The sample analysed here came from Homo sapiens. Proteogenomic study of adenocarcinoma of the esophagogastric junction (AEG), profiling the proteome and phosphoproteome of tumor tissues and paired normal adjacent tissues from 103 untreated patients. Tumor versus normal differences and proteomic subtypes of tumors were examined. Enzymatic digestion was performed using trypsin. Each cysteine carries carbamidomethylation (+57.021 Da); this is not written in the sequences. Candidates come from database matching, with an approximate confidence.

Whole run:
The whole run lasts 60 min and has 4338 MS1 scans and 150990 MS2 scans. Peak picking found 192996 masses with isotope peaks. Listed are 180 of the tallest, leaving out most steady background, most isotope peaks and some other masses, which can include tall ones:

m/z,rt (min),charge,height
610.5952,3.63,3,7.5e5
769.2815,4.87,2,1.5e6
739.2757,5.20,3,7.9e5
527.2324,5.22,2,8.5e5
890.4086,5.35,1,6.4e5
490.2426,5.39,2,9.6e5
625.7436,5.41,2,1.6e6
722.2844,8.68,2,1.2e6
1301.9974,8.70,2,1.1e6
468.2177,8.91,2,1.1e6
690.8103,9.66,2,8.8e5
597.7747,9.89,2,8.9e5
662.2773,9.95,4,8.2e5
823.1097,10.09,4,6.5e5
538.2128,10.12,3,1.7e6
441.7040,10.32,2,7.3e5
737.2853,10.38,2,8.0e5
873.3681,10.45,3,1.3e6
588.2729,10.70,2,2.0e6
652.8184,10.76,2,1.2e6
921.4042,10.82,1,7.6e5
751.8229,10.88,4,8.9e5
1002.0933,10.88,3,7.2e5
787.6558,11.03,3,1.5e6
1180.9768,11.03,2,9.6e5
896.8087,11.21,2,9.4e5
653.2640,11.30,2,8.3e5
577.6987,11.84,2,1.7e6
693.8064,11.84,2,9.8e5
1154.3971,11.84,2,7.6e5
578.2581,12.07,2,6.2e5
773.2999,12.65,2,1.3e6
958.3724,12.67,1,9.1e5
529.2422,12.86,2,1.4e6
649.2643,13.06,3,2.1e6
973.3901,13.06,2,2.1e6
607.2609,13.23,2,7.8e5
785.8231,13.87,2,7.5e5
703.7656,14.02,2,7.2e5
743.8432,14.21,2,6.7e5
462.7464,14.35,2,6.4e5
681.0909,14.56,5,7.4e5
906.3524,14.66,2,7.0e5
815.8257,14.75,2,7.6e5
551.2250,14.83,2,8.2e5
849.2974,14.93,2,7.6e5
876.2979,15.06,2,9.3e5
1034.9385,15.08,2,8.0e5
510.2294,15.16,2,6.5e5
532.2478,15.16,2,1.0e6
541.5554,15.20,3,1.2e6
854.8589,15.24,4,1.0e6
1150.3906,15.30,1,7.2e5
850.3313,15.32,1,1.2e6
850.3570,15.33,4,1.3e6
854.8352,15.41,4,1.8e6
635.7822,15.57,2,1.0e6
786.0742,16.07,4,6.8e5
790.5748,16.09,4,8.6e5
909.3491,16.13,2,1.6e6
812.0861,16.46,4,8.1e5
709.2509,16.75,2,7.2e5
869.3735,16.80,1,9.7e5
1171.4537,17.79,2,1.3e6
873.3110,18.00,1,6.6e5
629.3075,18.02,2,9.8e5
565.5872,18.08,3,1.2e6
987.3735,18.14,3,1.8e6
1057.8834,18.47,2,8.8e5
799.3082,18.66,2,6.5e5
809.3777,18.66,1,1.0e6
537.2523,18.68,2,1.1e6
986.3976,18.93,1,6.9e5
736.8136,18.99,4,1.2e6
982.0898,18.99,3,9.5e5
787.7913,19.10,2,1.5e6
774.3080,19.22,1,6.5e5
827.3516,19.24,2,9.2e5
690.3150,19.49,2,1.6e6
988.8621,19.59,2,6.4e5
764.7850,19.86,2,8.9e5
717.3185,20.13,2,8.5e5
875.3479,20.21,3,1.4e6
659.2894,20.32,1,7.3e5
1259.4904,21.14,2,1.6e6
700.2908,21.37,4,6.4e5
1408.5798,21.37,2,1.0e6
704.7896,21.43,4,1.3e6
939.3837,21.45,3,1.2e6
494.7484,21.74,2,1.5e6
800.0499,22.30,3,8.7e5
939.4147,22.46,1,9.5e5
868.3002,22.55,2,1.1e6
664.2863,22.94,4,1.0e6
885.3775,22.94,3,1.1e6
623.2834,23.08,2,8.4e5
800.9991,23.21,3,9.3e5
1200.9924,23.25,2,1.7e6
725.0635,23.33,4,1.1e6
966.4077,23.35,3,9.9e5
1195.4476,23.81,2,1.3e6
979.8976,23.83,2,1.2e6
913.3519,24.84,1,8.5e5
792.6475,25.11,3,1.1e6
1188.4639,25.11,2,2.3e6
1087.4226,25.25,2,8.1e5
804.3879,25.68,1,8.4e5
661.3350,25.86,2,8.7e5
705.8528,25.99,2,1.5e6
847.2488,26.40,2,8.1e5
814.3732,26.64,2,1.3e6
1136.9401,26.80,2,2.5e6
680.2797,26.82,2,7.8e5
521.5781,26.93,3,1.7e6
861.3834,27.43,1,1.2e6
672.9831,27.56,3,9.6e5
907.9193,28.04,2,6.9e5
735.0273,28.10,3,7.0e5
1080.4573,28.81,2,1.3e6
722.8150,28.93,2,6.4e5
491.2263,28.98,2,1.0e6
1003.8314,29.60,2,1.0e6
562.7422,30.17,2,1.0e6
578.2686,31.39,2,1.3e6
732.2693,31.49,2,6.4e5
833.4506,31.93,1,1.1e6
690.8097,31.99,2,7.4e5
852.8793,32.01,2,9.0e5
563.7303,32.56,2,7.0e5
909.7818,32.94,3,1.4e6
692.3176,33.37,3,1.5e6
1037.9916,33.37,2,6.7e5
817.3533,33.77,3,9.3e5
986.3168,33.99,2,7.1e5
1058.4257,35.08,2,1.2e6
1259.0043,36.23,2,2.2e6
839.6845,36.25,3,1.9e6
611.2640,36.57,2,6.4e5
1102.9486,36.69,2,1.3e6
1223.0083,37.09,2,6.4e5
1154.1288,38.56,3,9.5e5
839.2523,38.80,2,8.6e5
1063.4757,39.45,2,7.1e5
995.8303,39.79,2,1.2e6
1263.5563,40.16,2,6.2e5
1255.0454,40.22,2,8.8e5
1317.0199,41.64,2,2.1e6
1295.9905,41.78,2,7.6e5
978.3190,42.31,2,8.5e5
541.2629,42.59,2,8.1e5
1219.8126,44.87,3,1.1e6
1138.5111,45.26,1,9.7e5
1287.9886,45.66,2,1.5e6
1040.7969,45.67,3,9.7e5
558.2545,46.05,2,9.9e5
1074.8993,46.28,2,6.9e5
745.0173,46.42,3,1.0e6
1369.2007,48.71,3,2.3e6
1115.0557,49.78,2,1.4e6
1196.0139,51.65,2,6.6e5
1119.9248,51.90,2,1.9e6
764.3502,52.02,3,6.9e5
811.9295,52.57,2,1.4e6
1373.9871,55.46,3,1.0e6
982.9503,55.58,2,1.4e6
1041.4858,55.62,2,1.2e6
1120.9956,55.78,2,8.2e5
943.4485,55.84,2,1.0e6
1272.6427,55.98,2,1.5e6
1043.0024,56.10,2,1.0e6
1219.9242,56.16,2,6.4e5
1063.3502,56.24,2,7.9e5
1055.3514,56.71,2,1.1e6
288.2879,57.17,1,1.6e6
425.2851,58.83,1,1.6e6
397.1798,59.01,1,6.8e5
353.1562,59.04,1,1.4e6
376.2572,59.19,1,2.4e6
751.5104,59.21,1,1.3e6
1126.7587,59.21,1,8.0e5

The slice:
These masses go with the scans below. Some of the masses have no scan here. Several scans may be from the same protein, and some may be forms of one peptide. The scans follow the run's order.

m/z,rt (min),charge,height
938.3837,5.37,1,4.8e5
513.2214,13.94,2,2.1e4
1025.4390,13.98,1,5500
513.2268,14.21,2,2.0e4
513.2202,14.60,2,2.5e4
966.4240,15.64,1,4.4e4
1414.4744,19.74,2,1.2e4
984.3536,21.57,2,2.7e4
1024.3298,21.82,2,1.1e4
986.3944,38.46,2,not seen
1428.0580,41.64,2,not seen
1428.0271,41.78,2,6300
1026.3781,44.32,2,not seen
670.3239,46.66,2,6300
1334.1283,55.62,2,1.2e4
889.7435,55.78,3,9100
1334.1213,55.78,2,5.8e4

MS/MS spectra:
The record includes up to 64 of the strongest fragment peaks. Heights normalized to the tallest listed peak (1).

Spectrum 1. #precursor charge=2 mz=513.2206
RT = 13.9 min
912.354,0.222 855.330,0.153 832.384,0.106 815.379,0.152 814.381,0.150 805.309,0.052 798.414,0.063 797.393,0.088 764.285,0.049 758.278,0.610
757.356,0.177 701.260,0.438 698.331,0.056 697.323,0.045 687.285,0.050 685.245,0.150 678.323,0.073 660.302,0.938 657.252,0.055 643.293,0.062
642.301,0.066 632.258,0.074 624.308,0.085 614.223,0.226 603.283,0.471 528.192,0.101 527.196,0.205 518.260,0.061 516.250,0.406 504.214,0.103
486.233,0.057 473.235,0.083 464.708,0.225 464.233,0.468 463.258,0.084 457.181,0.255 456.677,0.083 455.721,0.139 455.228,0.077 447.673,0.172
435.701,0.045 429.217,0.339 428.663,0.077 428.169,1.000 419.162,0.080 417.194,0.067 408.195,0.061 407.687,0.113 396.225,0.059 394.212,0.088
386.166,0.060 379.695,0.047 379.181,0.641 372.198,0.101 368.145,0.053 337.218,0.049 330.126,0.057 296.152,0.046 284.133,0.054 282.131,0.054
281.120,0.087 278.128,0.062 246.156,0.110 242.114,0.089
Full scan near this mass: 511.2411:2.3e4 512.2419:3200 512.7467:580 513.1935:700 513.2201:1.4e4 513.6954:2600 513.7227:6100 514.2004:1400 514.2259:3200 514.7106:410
Peaks accounted for: 246.156 -> y2, 527.196 -> y5, 614.223 -> y6, 701.260 -> y7, 758.278 -> y8, 855.330 -> y9, 428.169 -> y9++, 912.354 -> y10, 456.677 -> y10++, 372.198 -> y4-H3PO4, 429.217 -> y5-H3PO4, 516.250 -> y6-H3PO4, 603.283 -> y7-H3PO4, 660.302 -> y8-H3PO4, 757.356 -> y9-H3PO4, 379.181 -> y9-H3PO4++, 419.162 -> y9-H2O++, 814.381 -> y10-H3PO4, 407.687 -> y10-H3PO4++, 447.673 -> y10-H2O++, 394.212 -> b5-H2O, 464.233 -> parent-H3PO4++, 504.214 -> parent-H2O++, 242.114 -> int PGS, 386.166 -> int PGSSG, 815.379 -> y10-H3PO4 M+1
Assignment: LGPGSSGGS(ph)AR (0.99)
Protein: Transmembrane protein 11, mitochondrial (TMEM11, P17152)

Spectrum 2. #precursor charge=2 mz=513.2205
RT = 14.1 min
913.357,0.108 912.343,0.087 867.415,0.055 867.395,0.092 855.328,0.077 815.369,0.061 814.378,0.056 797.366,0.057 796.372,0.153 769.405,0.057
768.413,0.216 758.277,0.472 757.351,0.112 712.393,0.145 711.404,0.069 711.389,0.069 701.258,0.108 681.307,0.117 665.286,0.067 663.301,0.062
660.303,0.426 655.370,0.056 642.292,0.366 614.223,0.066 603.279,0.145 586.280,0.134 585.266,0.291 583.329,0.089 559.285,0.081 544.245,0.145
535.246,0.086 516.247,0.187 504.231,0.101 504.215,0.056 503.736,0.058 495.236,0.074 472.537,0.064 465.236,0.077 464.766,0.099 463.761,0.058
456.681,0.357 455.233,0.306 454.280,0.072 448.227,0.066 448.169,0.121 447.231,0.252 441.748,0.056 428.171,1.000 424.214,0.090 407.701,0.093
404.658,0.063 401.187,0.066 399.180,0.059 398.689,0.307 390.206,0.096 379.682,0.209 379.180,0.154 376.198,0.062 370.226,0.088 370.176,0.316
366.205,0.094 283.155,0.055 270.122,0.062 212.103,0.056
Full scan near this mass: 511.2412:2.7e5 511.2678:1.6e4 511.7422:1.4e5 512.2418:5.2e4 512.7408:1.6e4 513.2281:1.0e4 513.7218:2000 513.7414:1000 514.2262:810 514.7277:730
The same precursor as scan 1 and at about the same time. A modification may sit on another residue here, which would move the fragments between the two sites. Recurring here: scan 1's y6, y7, y8, y9, y9++, y10 and y10++.
Peaks accounted for: 390.206 -> y4, 447.231 -> y5, 614.223 -> y6, 701.258 -> y7, 758.277 -> y8, 855.328 -> y9, 428.171 -> y9++, 912.343 -> y10, 456.681 -> y10++, 516.247 -> y6-H3PO4, 603.279 -> y7-H3PO4, 660.303 -> y8-H3PO4, 757.351 -> y9-H3PO4, 379.180 -> y9-H3PO4++, 814.378 -> y10-H3PO4, 448.169 -> y10-NH3++, 504.215 -> parent-H2O++, 212.103 -> int GPG
Assignment: LGPGSS(ph)GGSAR (0.98)
Protein: Transmembrane protein 11, mitochondrial (TMEM11, P17152)

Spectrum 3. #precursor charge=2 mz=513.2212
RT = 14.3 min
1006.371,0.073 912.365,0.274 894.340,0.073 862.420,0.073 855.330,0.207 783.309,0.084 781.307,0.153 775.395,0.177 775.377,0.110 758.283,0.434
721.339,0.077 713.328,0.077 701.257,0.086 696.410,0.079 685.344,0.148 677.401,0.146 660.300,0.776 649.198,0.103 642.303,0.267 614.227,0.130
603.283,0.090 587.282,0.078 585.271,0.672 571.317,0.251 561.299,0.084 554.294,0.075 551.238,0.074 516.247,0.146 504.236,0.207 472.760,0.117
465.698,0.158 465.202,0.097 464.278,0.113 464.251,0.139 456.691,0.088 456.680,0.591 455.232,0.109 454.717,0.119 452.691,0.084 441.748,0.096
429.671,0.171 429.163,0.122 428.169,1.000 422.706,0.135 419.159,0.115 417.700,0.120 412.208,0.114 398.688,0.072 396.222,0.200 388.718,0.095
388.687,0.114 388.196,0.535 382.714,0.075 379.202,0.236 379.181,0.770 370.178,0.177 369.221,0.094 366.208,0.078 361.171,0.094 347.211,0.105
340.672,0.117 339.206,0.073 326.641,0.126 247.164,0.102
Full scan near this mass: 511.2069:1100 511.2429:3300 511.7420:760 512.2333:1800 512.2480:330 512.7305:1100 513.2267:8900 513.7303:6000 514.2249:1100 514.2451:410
Peaks accounted for: 614.227 -> y6, 701.257 -> y7, 758.283 -> y8, 855.330 -> y9, 428.169 -> y9++, 456.680 -> y10++, 516.247 -> y6-H3PO4, 603.283 -> y7-H3PO4, 660.300 -> y8-H3PO4, 379.181 -> y9-H3PO4++, 419.159 -> y9-H2O++, 894.340 -> y10-H2O
Assignment: LGPGSSGGS(ph)AR (0.50); or LGPGSS(ph)GGSAR (0.50)
Protein: Transmembrane protein 11, mitochondrial (TMEM11, P17152)

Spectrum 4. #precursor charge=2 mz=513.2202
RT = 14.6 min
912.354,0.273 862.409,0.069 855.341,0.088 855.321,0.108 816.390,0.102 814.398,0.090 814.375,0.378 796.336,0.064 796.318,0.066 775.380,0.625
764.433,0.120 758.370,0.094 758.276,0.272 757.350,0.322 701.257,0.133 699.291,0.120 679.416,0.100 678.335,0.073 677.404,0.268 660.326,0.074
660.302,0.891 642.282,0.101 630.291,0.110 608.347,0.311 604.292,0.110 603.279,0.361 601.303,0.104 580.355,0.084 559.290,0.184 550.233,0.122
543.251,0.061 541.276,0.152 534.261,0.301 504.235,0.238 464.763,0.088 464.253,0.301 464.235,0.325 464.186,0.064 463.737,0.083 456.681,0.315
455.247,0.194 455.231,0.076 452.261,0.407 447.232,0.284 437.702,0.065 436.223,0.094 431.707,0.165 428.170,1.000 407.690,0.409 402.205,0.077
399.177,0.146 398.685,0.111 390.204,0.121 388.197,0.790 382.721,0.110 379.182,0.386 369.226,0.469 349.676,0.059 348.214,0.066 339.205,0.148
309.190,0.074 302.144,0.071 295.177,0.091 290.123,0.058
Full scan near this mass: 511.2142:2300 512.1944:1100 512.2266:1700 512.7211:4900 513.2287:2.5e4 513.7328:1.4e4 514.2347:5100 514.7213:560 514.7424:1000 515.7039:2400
The same precursor as scan 2 and at about the same time. A modification may sit on another residue here, which would move the fragments between the two sites. Recurring here: that scan's y4, y5, y7, y8, y9, y9++, y10 and y10++.
Peaks accounted for: 390.204 -> y4, 447.232 -> y5, 534.261 -> y6, 701.257 -> y7, 758.276 -> y8, 855.341 -> y9, 428.170 -> y9++, 912.354 -> y10, 456.681 -> y10++, 603.279 -> y7-H3PO4, 302.144 -> y7-H3PO4++, 660.302 -> y8-H3PO4, 757.350 -> y9-H3PO4, 379.182 -> y9-H3PO4++, 814.375 -> y10-H3PO4, 407.690 -> y10-H3PO4++, 464.235 -> parent-H3PO4++
Assignment: LGPGS(ph)SGGSAR (0.95)
Protein: Transmembrane protein 11, mitochondrial (TMEM11, P17152)

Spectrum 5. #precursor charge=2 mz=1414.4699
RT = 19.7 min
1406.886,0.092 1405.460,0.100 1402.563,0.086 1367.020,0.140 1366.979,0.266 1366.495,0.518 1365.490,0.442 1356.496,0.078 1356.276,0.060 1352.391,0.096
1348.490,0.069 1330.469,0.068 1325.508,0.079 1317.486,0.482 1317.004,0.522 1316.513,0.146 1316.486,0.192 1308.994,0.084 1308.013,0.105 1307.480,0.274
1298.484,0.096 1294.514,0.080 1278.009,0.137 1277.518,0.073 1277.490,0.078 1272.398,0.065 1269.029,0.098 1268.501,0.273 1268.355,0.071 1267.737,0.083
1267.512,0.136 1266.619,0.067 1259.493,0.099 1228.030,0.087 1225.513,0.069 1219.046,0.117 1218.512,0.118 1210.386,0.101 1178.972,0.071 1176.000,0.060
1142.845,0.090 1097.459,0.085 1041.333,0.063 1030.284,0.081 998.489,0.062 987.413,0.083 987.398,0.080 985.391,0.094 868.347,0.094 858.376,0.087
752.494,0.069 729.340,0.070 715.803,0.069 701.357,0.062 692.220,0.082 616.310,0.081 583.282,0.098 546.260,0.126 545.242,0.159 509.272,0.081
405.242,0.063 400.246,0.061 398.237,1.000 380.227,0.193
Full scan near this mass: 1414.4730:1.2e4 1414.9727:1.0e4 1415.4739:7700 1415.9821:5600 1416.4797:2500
Peaks accounted for: 398.237 -> y4, 729.340 -> y7, 858.376 -> y8, 987.413 -> y9, 545.242 -> b5, 701.357 -> b6, 868.347 -> b7, 1225.513 -> b10, 380.227 -> y4-H2O, 509.272 -> y5-H2O, 998.489 -> b9-H3PO4, 1294.514 -> b11-H3PO4, 1142.845 -> b18-NH3++, 1365.490 -> parent-H3PO4++, 1405.460 -> parent-H2O++
Assignment: VSKDDRS(ph)DIES(ph)S(ph)S(ph)DEEDSEPPGK (0.75); or VS(ph)KDDRSDIES(ph)S(ph)S(ph)DEEDSEPPGK (0.05); or other (0.20)
Protein: Ceramide synthase 6 (CERS6, Q6ZMG9), if the peptide is right

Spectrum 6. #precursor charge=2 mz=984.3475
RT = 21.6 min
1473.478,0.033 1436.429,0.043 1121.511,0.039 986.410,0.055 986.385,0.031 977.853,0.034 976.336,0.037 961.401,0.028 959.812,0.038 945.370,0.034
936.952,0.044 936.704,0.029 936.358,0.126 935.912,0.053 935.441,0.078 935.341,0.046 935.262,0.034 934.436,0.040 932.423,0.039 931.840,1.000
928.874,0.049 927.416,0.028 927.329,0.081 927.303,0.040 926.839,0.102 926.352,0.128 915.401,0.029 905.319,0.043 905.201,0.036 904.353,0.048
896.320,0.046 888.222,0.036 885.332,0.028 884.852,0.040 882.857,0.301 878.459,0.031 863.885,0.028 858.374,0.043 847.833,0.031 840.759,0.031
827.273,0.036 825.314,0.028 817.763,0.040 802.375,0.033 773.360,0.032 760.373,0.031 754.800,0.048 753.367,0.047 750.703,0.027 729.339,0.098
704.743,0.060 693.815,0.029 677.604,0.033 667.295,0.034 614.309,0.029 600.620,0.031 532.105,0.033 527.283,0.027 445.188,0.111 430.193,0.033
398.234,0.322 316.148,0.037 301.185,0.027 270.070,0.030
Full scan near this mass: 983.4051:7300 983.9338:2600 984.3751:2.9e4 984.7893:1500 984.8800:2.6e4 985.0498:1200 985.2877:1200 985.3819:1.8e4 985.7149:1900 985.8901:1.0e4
Peaks accounted for: 301.185 -> y3, 398.234 -> y4, 527.283 -> y5, 614.309 -> y6, 729.339 -> y7, 858.374 -> y8, 1436.429 -> y12, 316.148 -> b3, 445.188 -> b4, 817.763 -> y14-H2O++, 935.341 -> parent-H3PO4++
Assignment: SDIESS(ph)S(ph)DEEDSEPPGK (0.65); or SDIES(ph)SS(ph)DEEDSEPPGK (0.15); or SDIES(ph)S(ph)SDEEDSEPPGK (0.05)
Protein: Ceramide synthase 6 (CERS6, Q6ZMG9)

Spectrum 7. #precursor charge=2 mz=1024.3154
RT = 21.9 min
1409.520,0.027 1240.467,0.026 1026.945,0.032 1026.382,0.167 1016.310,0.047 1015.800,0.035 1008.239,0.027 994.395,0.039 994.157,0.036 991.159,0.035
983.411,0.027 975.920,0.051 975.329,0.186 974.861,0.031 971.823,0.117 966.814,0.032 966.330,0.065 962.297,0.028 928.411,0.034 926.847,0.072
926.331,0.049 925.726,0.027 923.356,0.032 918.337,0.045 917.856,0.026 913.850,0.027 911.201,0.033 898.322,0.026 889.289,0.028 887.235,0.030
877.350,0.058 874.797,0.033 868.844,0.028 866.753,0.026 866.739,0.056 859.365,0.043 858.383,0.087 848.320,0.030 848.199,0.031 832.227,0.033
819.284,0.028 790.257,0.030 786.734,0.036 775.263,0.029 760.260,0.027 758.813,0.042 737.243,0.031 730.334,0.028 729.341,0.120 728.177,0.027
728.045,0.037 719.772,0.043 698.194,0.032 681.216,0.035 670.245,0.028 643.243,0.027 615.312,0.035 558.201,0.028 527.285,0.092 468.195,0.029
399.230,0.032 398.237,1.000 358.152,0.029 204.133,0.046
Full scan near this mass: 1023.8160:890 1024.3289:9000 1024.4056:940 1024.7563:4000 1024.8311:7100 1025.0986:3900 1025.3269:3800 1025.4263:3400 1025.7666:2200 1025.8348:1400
Peaks accounted for: 204.133 -> y2, 398.237 -> y4, 527.285 -> y5, 729.341 -> y7, 858.383 -> y8, 866.753 -> y14++, 681.216 -> b6-H3PO4, 848.199 -> b7-H3PO4, 975.329 -> parent-H3PO4++, 1015.800 -> parent-NH3++, 1016.310 -> parent-NH3++ M+1
Assignment: SDIES(ph)S(ph)S(ph)DEEDSEPPGK (0.40); or S(ph)DIES(ph)SS(ph)DEEDSEPPGK (0.30); or S(ph)DIESS(ph)S(ph)DEEDSEPPGK (0.20)
Protein: Ceramide synthase 6 (CERS6, Q6ZMG9)

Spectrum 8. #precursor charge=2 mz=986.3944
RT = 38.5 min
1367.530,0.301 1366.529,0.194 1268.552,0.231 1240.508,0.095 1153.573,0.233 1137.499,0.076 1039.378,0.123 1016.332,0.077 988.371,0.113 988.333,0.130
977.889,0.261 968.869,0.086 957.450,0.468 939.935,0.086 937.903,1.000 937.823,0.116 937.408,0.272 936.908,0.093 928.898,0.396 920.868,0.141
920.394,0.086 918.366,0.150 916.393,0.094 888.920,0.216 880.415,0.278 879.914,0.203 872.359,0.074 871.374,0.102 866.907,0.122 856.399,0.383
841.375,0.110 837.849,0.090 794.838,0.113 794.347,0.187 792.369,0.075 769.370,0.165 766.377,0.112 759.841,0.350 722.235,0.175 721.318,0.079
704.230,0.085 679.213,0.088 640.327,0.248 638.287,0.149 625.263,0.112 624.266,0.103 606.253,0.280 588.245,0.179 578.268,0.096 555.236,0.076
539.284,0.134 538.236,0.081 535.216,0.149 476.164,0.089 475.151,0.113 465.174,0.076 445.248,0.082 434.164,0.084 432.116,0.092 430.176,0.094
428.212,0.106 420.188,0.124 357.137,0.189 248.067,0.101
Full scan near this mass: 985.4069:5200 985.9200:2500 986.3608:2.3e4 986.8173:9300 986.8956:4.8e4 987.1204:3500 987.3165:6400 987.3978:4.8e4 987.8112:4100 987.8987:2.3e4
Peaks accounted for: 434.164 -> y3, 1039.378 -> y8, 1366.529 -> y11, 535.216 -> b5, 606.253 -> b6, 1268.552 -> y11-H3PO4, 430.176 -> b4-H2O, 588.245 -> b6-H2O, 1240.508 -> b12-H2O, 871.374 -> b16-H3PO4++, 937.408 -> parent-H3PO4++, 977.889 -> parent-NH3++, 1367.530 -> y11 M+1
Assignment: LSSCSAPTETHSLS(ph)WDN (0.40); or LSSCSAPTETHS(ph)LSWDN (0.25); or LSSCSAPTET(ph)HSLSWDN (0.20); or other (0.15)
Protein: C-C chemokine receptor type 10 (CCR10, P46092)

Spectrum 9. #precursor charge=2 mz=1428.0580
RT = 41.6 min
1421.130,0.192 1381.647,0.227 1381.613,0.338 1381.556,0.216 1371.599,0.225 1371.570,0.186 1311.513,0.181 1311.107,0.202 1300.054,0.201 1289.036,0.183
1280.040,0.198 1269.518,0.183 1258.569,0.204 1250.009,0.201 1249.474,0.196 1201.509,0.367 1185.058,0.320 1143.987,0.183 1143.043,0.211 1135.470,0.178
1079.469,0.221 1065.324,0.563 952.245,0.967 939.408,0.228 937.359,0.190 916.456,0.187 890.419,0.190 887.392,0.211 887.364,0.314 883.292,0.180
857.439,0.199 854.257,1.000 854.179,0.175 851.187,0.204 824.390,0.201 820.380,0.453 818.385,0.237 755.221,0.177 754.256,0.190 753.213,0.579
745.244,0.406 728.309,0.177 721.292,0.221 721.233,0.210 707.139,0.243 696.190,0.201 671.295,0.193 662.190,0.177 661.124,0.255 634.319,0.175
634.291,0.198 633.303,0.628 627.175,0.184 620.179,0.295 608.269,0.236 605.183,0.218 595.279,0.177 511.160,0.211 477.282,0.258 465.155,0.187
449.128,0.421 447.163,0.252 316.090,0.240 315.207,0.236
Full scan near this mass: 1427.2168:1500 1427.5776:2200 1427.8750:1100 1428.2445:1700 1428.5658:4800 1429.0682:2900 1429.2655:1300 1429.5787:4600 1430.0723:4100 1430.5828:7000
Peaks accounted for: 707.139 -> y5, 851.187 -> y7, 952.245 -> y8, 1065.324 -> y9, 824.390 -> b8, 939.408 -> b9, 449.128 -> y4-H3PO4, 696.190 -> y6-H3PO4, 753.213 -> y7-H3PO4, 854.257 -> y8-H3PO4, 1079.469 -> b11-H2O
Assignment: NPHTATTTN(deam)GTSGTNGYLLTGSCS(ph)MDD as its M+1 isotope (0.75); or NPHTATTTNGTSGTN(deam)GYLLTGSCS(ph)MDD as its M+1 isotope (0.05); or other (0.20)
Protein: Ceramide synthase 6 (CERS6, Q6ZMG9)

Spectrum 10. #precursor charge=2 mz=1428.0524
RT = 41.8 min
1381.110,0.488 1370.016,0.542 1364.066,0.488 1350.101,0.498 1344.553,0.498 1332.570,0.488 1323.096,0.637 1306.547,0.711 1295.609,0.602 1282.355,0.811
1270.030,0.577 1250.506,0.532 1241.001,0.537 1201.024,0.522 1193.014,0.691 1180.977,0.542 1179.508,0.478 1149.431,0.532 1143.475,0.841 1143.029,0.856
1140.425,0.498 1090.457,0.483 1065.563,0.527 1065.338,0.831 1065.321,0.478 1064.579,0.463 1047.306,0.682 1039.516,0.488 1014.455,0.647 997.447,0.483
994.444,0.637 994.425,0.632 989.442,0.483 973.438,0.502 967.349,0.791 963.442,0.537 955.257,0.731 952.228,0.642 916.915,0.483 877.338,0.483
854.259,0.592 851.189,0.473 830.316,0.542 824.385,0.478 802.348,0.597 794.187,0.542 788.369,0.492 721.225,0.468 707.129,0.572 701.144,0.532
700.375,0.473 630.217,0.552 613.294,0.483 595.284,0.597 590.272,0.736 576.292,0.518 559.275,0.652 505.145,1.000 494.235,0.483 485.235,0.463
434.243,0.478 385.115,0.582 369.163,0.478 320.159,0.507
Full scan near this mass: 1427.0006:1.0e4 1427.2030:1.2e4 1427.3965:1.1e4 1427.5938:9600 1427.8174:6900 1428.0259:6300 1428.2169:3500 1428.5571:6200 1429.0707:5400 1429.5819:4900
Peaks accounted for: 707.129 -> y5, 794.187 -> y6, 851.189 -> y7, 952.228 -> y8, 1065.321 -> y9, 824.385 -> b8, 854.259 -> y8-H3PO4, 967.349 -> y9-H3PO4, 1047.306 -> y9-H2O
Assignment: NPHTATTTNGTSGTN(deam)GYLLTGSCS(ph)MDD as its M+1 isotope (0.35); or NPHTATTTN(deam)GTSGTNGYLLTGSCS(ph)MDD as its M+1 isotope (0.20); or other (0.45)
Protein: Ceramide synthase 6 (CERS6, Q6ZMG9), if the peptide is right

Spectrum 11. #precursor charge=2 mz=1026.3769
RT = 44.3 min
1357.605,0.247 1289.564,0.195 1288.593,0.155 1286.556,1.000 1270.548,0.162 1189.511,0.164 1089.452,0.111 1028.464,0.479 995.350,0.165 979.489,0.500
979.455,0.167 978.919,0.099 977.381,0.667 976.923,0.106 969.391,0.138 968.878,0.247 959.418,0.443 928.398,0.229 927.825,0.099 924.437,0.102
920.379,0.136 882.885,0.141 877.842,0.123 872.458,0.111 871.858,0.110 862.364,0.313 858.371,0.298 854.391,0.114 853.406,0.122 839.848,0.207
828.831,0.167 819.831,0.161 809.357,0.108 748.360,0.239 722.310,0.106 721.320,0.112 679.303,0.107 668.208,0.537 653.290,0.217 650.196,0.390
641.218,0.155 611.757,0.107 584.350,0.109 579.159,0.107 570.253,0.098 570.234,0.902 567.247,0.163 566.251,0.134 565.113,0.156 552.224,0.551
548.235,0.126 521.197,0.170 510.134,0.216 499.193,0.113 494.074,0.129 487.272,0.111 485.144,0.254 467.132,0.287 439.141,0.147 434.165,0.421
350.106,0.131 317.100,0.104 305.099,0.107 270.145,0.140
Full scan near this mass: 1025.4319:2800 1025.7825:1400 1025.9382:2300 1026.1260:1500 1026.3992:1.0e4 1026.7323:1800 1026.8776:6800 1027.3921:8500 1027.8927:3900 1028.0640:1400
Peaks accounted for: 434.165 -> y3, 521.197 -> y4, 721.320 -> y6, 858.371 -> y7, 959.418 -> y8, 1189.511 -> y10, 1286.556 -> y11, 1357.605 -> y12, 679.303 -> y12++, 270.145 -> b3-H3PO4, 350.106 -> b3-H2O, 510.134 -> b4-H2O, 668.208 -> b6-H3PO4, 995.350 -> b9-H3PO4, 977.381 -> parent-H3PO4++, 566.251 -> int PTETH, 653.290 -> int PTETHS
Assignment: LS(ph)SCS(ph)APTETHSLSWDN (0.35); or LS(ph)S(ph)CSAPTETHSLSWDN (0.35); or LSS(ph)CS(ph)APTETHSLSWDN (0.25)
Protein: C-C chemokine receptor type 10 (CCR10, P46092)

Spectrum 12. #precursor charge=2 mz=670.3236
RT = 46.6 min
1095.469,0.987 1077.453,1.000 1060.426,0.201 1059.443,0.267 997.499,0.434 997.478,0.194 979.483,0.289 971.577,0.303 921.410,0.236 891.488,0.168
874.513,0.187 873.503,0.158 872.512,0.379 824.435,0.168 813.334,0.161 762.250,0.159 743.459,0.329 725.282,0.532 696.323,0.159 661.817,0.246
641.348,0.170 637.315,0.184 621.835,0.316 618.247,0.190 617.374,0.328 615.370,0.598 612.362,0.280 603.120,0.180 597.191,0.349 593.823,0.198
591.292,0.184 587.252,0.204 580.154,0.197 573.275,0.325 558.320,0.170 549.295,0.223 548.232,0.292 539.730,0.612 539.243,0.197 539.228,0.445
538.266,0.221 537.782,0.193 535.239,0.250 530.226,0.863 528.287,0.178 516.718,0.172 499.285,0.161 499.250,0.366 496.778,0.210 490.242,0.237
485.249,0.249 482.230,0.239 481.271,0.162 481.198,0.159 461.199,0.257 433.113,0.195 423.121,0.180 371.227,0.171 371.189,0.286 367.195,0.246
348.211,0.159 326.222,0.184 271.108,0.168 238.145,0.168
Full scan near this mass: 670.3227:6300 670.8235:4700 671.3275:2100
Peaks accounted for: 615.370 -> y6, 743.459 -> y7, 872.512 -> y8, 971.577 -> y9, 597.191 -> b5, 725.282 -> b6, 921.410 -> b8, 461.199 -> b8++, 1095.469 -> b10, 548.232 -> b10++, 271.108 -> b3-H3PO4, 580.154 -> b5-NH3, 997.499 -> b10-H3PO4, 1077.453 -> b10-H2O, 499.250 -> b10-H3PO4++, 539.228 -> b10-H2O++, 539.730 -> b10-NH3++, 661.817 -> parent-NH3++, 371.189 -> int PVSS
Assignment: S(ph)NSVEKPVSSIL (0.75); or SNS(ph)VEKPVSSIL (0.25)
Protein: Ena/VASP-like protein (EVL, Q9UI08)

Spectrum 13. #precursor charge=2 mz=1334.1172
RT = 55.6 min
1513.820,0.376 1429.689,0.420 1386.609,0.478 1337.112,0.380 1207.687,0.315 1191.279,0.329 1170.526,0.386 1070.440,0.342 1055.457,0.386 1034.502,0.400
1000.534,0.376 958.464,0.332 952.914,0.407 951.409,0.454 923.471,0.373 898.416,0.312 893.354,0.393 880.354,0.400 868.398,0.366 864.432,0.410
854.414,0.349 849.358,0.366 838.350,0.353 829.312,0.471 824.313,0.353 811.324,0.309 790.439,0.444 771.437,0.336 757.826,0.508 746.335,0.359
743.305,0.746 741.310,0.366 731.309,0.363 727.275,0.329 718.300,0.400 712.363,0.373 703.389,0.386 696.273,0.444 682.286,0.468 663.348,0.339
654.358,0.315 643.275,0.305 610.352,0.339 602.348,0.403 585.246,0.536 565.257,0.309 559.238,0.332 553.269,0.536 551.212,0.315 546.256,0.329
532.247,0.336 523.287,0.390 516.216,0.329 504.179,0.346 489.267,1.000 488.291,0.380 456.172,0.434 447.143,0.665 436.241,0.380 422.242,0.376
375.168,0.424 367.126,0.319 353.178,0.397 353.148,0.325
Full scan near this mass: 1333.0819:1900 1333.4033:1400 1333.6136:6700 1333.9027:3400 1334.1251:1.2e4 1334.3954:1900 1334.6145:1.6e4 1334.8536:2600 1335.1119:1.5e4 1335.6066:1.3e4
Peaks accounted for: 489.267 -> y5, 602.348 -> y6, 1170.526 -> b11, 854.414 -> y16-NH3++, 829.312 -> b8-NH3
Assignment: LEDAESSNPNLQSLLS(ph)TDALPSASK (0.30); or LEDAESSNPNLQSLLST(ph)DALPSASK (0.15); or LEDAESSNPNLQS(ph)LLSTDALPSASK (0.10); or other (0.45)
Protein: Histone chaperone ASF1A (ASF1A, Q9Y294), if the peptide is right

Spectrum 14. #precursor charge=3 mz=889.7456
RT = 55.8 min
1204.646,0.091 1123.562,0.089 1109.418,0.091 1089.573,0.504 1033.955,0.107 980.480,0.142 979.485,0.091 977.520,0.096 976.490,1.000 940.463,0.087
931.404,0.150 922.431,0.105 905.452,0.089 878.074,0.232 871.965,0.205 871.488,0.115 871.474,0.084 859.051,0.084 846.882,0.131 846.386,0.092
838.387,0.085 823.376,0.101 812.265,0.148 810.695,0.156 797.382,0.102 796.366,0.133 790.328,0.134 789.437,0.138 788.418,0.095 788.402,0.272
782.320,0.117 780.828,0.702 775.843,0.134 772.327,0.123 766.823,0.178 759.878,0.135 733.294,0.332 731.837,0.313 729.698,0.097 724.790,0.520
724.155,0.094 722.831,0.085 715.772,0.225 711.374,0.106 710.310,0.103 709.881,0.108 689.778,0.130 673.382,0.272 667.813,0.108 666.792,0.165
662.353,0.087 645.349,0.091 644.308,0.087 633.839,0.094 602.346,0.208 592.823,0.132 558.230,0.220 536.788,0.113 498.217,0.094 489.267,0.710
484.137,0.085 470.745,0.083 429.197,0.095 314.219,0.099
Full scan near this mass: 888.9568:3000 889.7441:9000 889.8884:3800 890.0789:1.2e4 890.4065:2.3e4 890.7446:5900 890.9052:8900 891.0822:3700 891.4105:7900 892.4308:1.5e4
Peaks accounted for: 489.267 -> y5, 602.346 -> y6, 673.382 -> y7, 788.418 -> y8, 976.490 -> y10, 1089.573 -> y11, 645.349 -> y13++, 871.474 -> y17++, 429.197 -> b4, 558.230 -> b5, 812.265 -> b7, 536.788 -> y11-NH3++, 592.823 -> y12-H2O++
Assignment: LEDAESS(ph)NPNLQSLLSTDALPSASK (0.50); or LEDAES(ph)SNPNLQSLLSTDALPSASK (0.35); or other (0.15)
Protein: Histone chaperone ASF1A (ASF1A, Q9Y294)

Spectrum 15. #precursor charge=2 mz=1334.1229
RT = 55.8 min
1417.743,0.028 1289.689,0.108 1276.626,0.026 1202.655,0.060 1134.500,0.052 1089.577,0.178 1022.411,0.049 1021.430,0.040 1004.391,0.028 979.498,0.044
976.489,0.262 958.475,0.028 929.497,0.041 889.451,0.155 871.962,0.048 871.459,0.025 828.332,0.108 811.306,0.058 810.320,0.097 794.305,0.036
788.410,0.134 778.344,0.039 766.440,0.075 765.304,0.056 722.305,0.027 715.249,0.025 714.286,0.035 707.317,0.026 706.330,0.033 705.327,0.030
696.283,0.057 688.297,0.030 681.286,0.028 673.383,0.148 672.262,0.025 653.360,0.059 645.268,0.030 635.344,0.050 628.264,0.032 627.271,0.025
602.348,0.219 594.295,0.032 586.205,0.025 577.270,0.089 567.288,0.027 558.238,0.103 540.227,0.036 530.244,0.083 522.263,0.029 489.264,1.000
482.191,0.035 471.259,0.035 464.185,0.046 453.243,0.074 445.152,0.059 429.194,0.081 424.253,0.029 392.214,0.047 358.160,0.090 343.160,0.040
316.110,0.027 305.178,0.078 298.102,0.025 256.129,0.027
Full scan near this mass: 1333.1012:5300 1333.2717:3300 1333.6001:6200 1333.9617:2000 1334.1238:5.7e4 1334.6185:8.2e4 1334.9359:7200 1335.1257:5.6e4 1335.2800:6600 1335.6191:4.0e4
Peaks accounted for: 305.178 -> y3, 392.214 -> y4, 489.264 -> y5, 602.348 -> y6, 673.383 -> y7, 788.410 -> y8, 889.451 -> y9, 976.489 -> y10, 1089.577 -> y11, 1202.655 -> y12, 1289.689 -> y13, 1417.743 -> y14, 871.459 -> y17++, 358.160 -> b3, 429.194 -> b4, 558.238 -> b5, 645.268 -> b6, 471.259 -> y5-H2O, 958.475 -> y10-H2O, 540.227 -> b5-H2O, 714.286 -> b7-H3PO4, 828.332 -> b8-H3PO4, 530.244 -> a5, 256.129 -> int PSA, 298.102 -> int EDA-H2O, 316.110 -> int EDA, 343.160 -> int PSAS, 445.152 -> int EDAE, 453.243 -> int PNLQ, 653.360 -> int PNLQSL, 871.962 -> y17++ M+1
Assignment: LEDAESS(ph)NPNLQSLLSTDALPSASK (0.95)
Protein: Histone chaperone ASF1A (ASF1A, Q9Y294)

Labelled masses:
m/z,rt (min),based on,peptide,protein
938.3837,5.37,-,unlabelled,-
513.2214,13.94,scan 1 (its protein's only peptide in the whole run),LGPGSSGGS(ph)AR,TMEM11 (rests on one peptide)
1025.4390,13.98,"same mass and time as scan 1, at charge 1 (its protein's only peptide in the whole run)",LGPGSSGGS(ph)AR,TMEM11 (rests on one peptide)
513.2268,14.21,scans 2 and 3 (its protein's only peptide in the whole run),LGPGSS(ph)GGSAR,TMEM11 (rests on one peptide)
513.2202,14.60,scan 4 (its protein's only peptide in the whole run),LGPGS(ph)SGGSAR,TMEM11 (rests on one peptide)
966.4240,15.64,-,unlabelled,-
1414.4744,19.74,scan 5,VSKDDRS(ph)DIES(ph)S(ph)S(ph)DEEDSEPPGK (uncertain),"CERS6, if the peptide is right"
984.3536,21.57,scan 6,SDIESS(ph)S(ph)DEEDSEPPGK (site uncertain),CERS6
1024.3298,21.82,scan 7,SDIES(ph)S(ph)S(ph)DEEDSEPPGK (site uncertain),CERS6
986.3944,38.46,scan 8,LSSCSAPTETHSLS(ph)WDN (site uncertain),CCR10
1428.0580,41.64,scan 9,NPHTATTTN(deam)GTSGTNGYLLTGSCS(ph)MDD as its M+1 isotope (uncertain),CERS6
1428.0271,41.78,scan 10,NPHTATTTNGTSGTN(deam)GYLLTGSCS(ph)MDD as its M+1 isotope (only a guess),"CERS6, if the peptide is right"
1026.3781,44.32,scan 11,LS(ph)SCS(ph)APTETHSLSWDN (site uncertain),CCR10
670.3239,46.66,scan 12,S(ph)NSVEKPVSSIL (site uncertain),EVL
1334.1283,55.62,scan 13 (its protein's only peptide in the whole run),LEDAESSNPNLQSLLS(ph)TDALPSASK (only a guess),"ASF1A, if the peptide is right (rests on one peptide)"
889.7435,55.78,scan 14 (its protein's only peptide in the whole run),LEDAESS(ph)NPNLQSLLSTDALPSASK (site uncertain),ASF1A (rests on one peptide)
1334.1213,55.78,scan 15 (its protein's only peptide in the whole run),LEDAESS(ph)NPNLQSLLSTDALPSASK,ASF1A (rests on one peptide)

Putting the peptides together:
- Scans 6, 7 and 9: 2 peptides of Ceramide synthase 6 (CERS6, Q6ZMG9). These scans cover residues 341-384 of its 384 residues. Scans 5 and 10 may belong here too.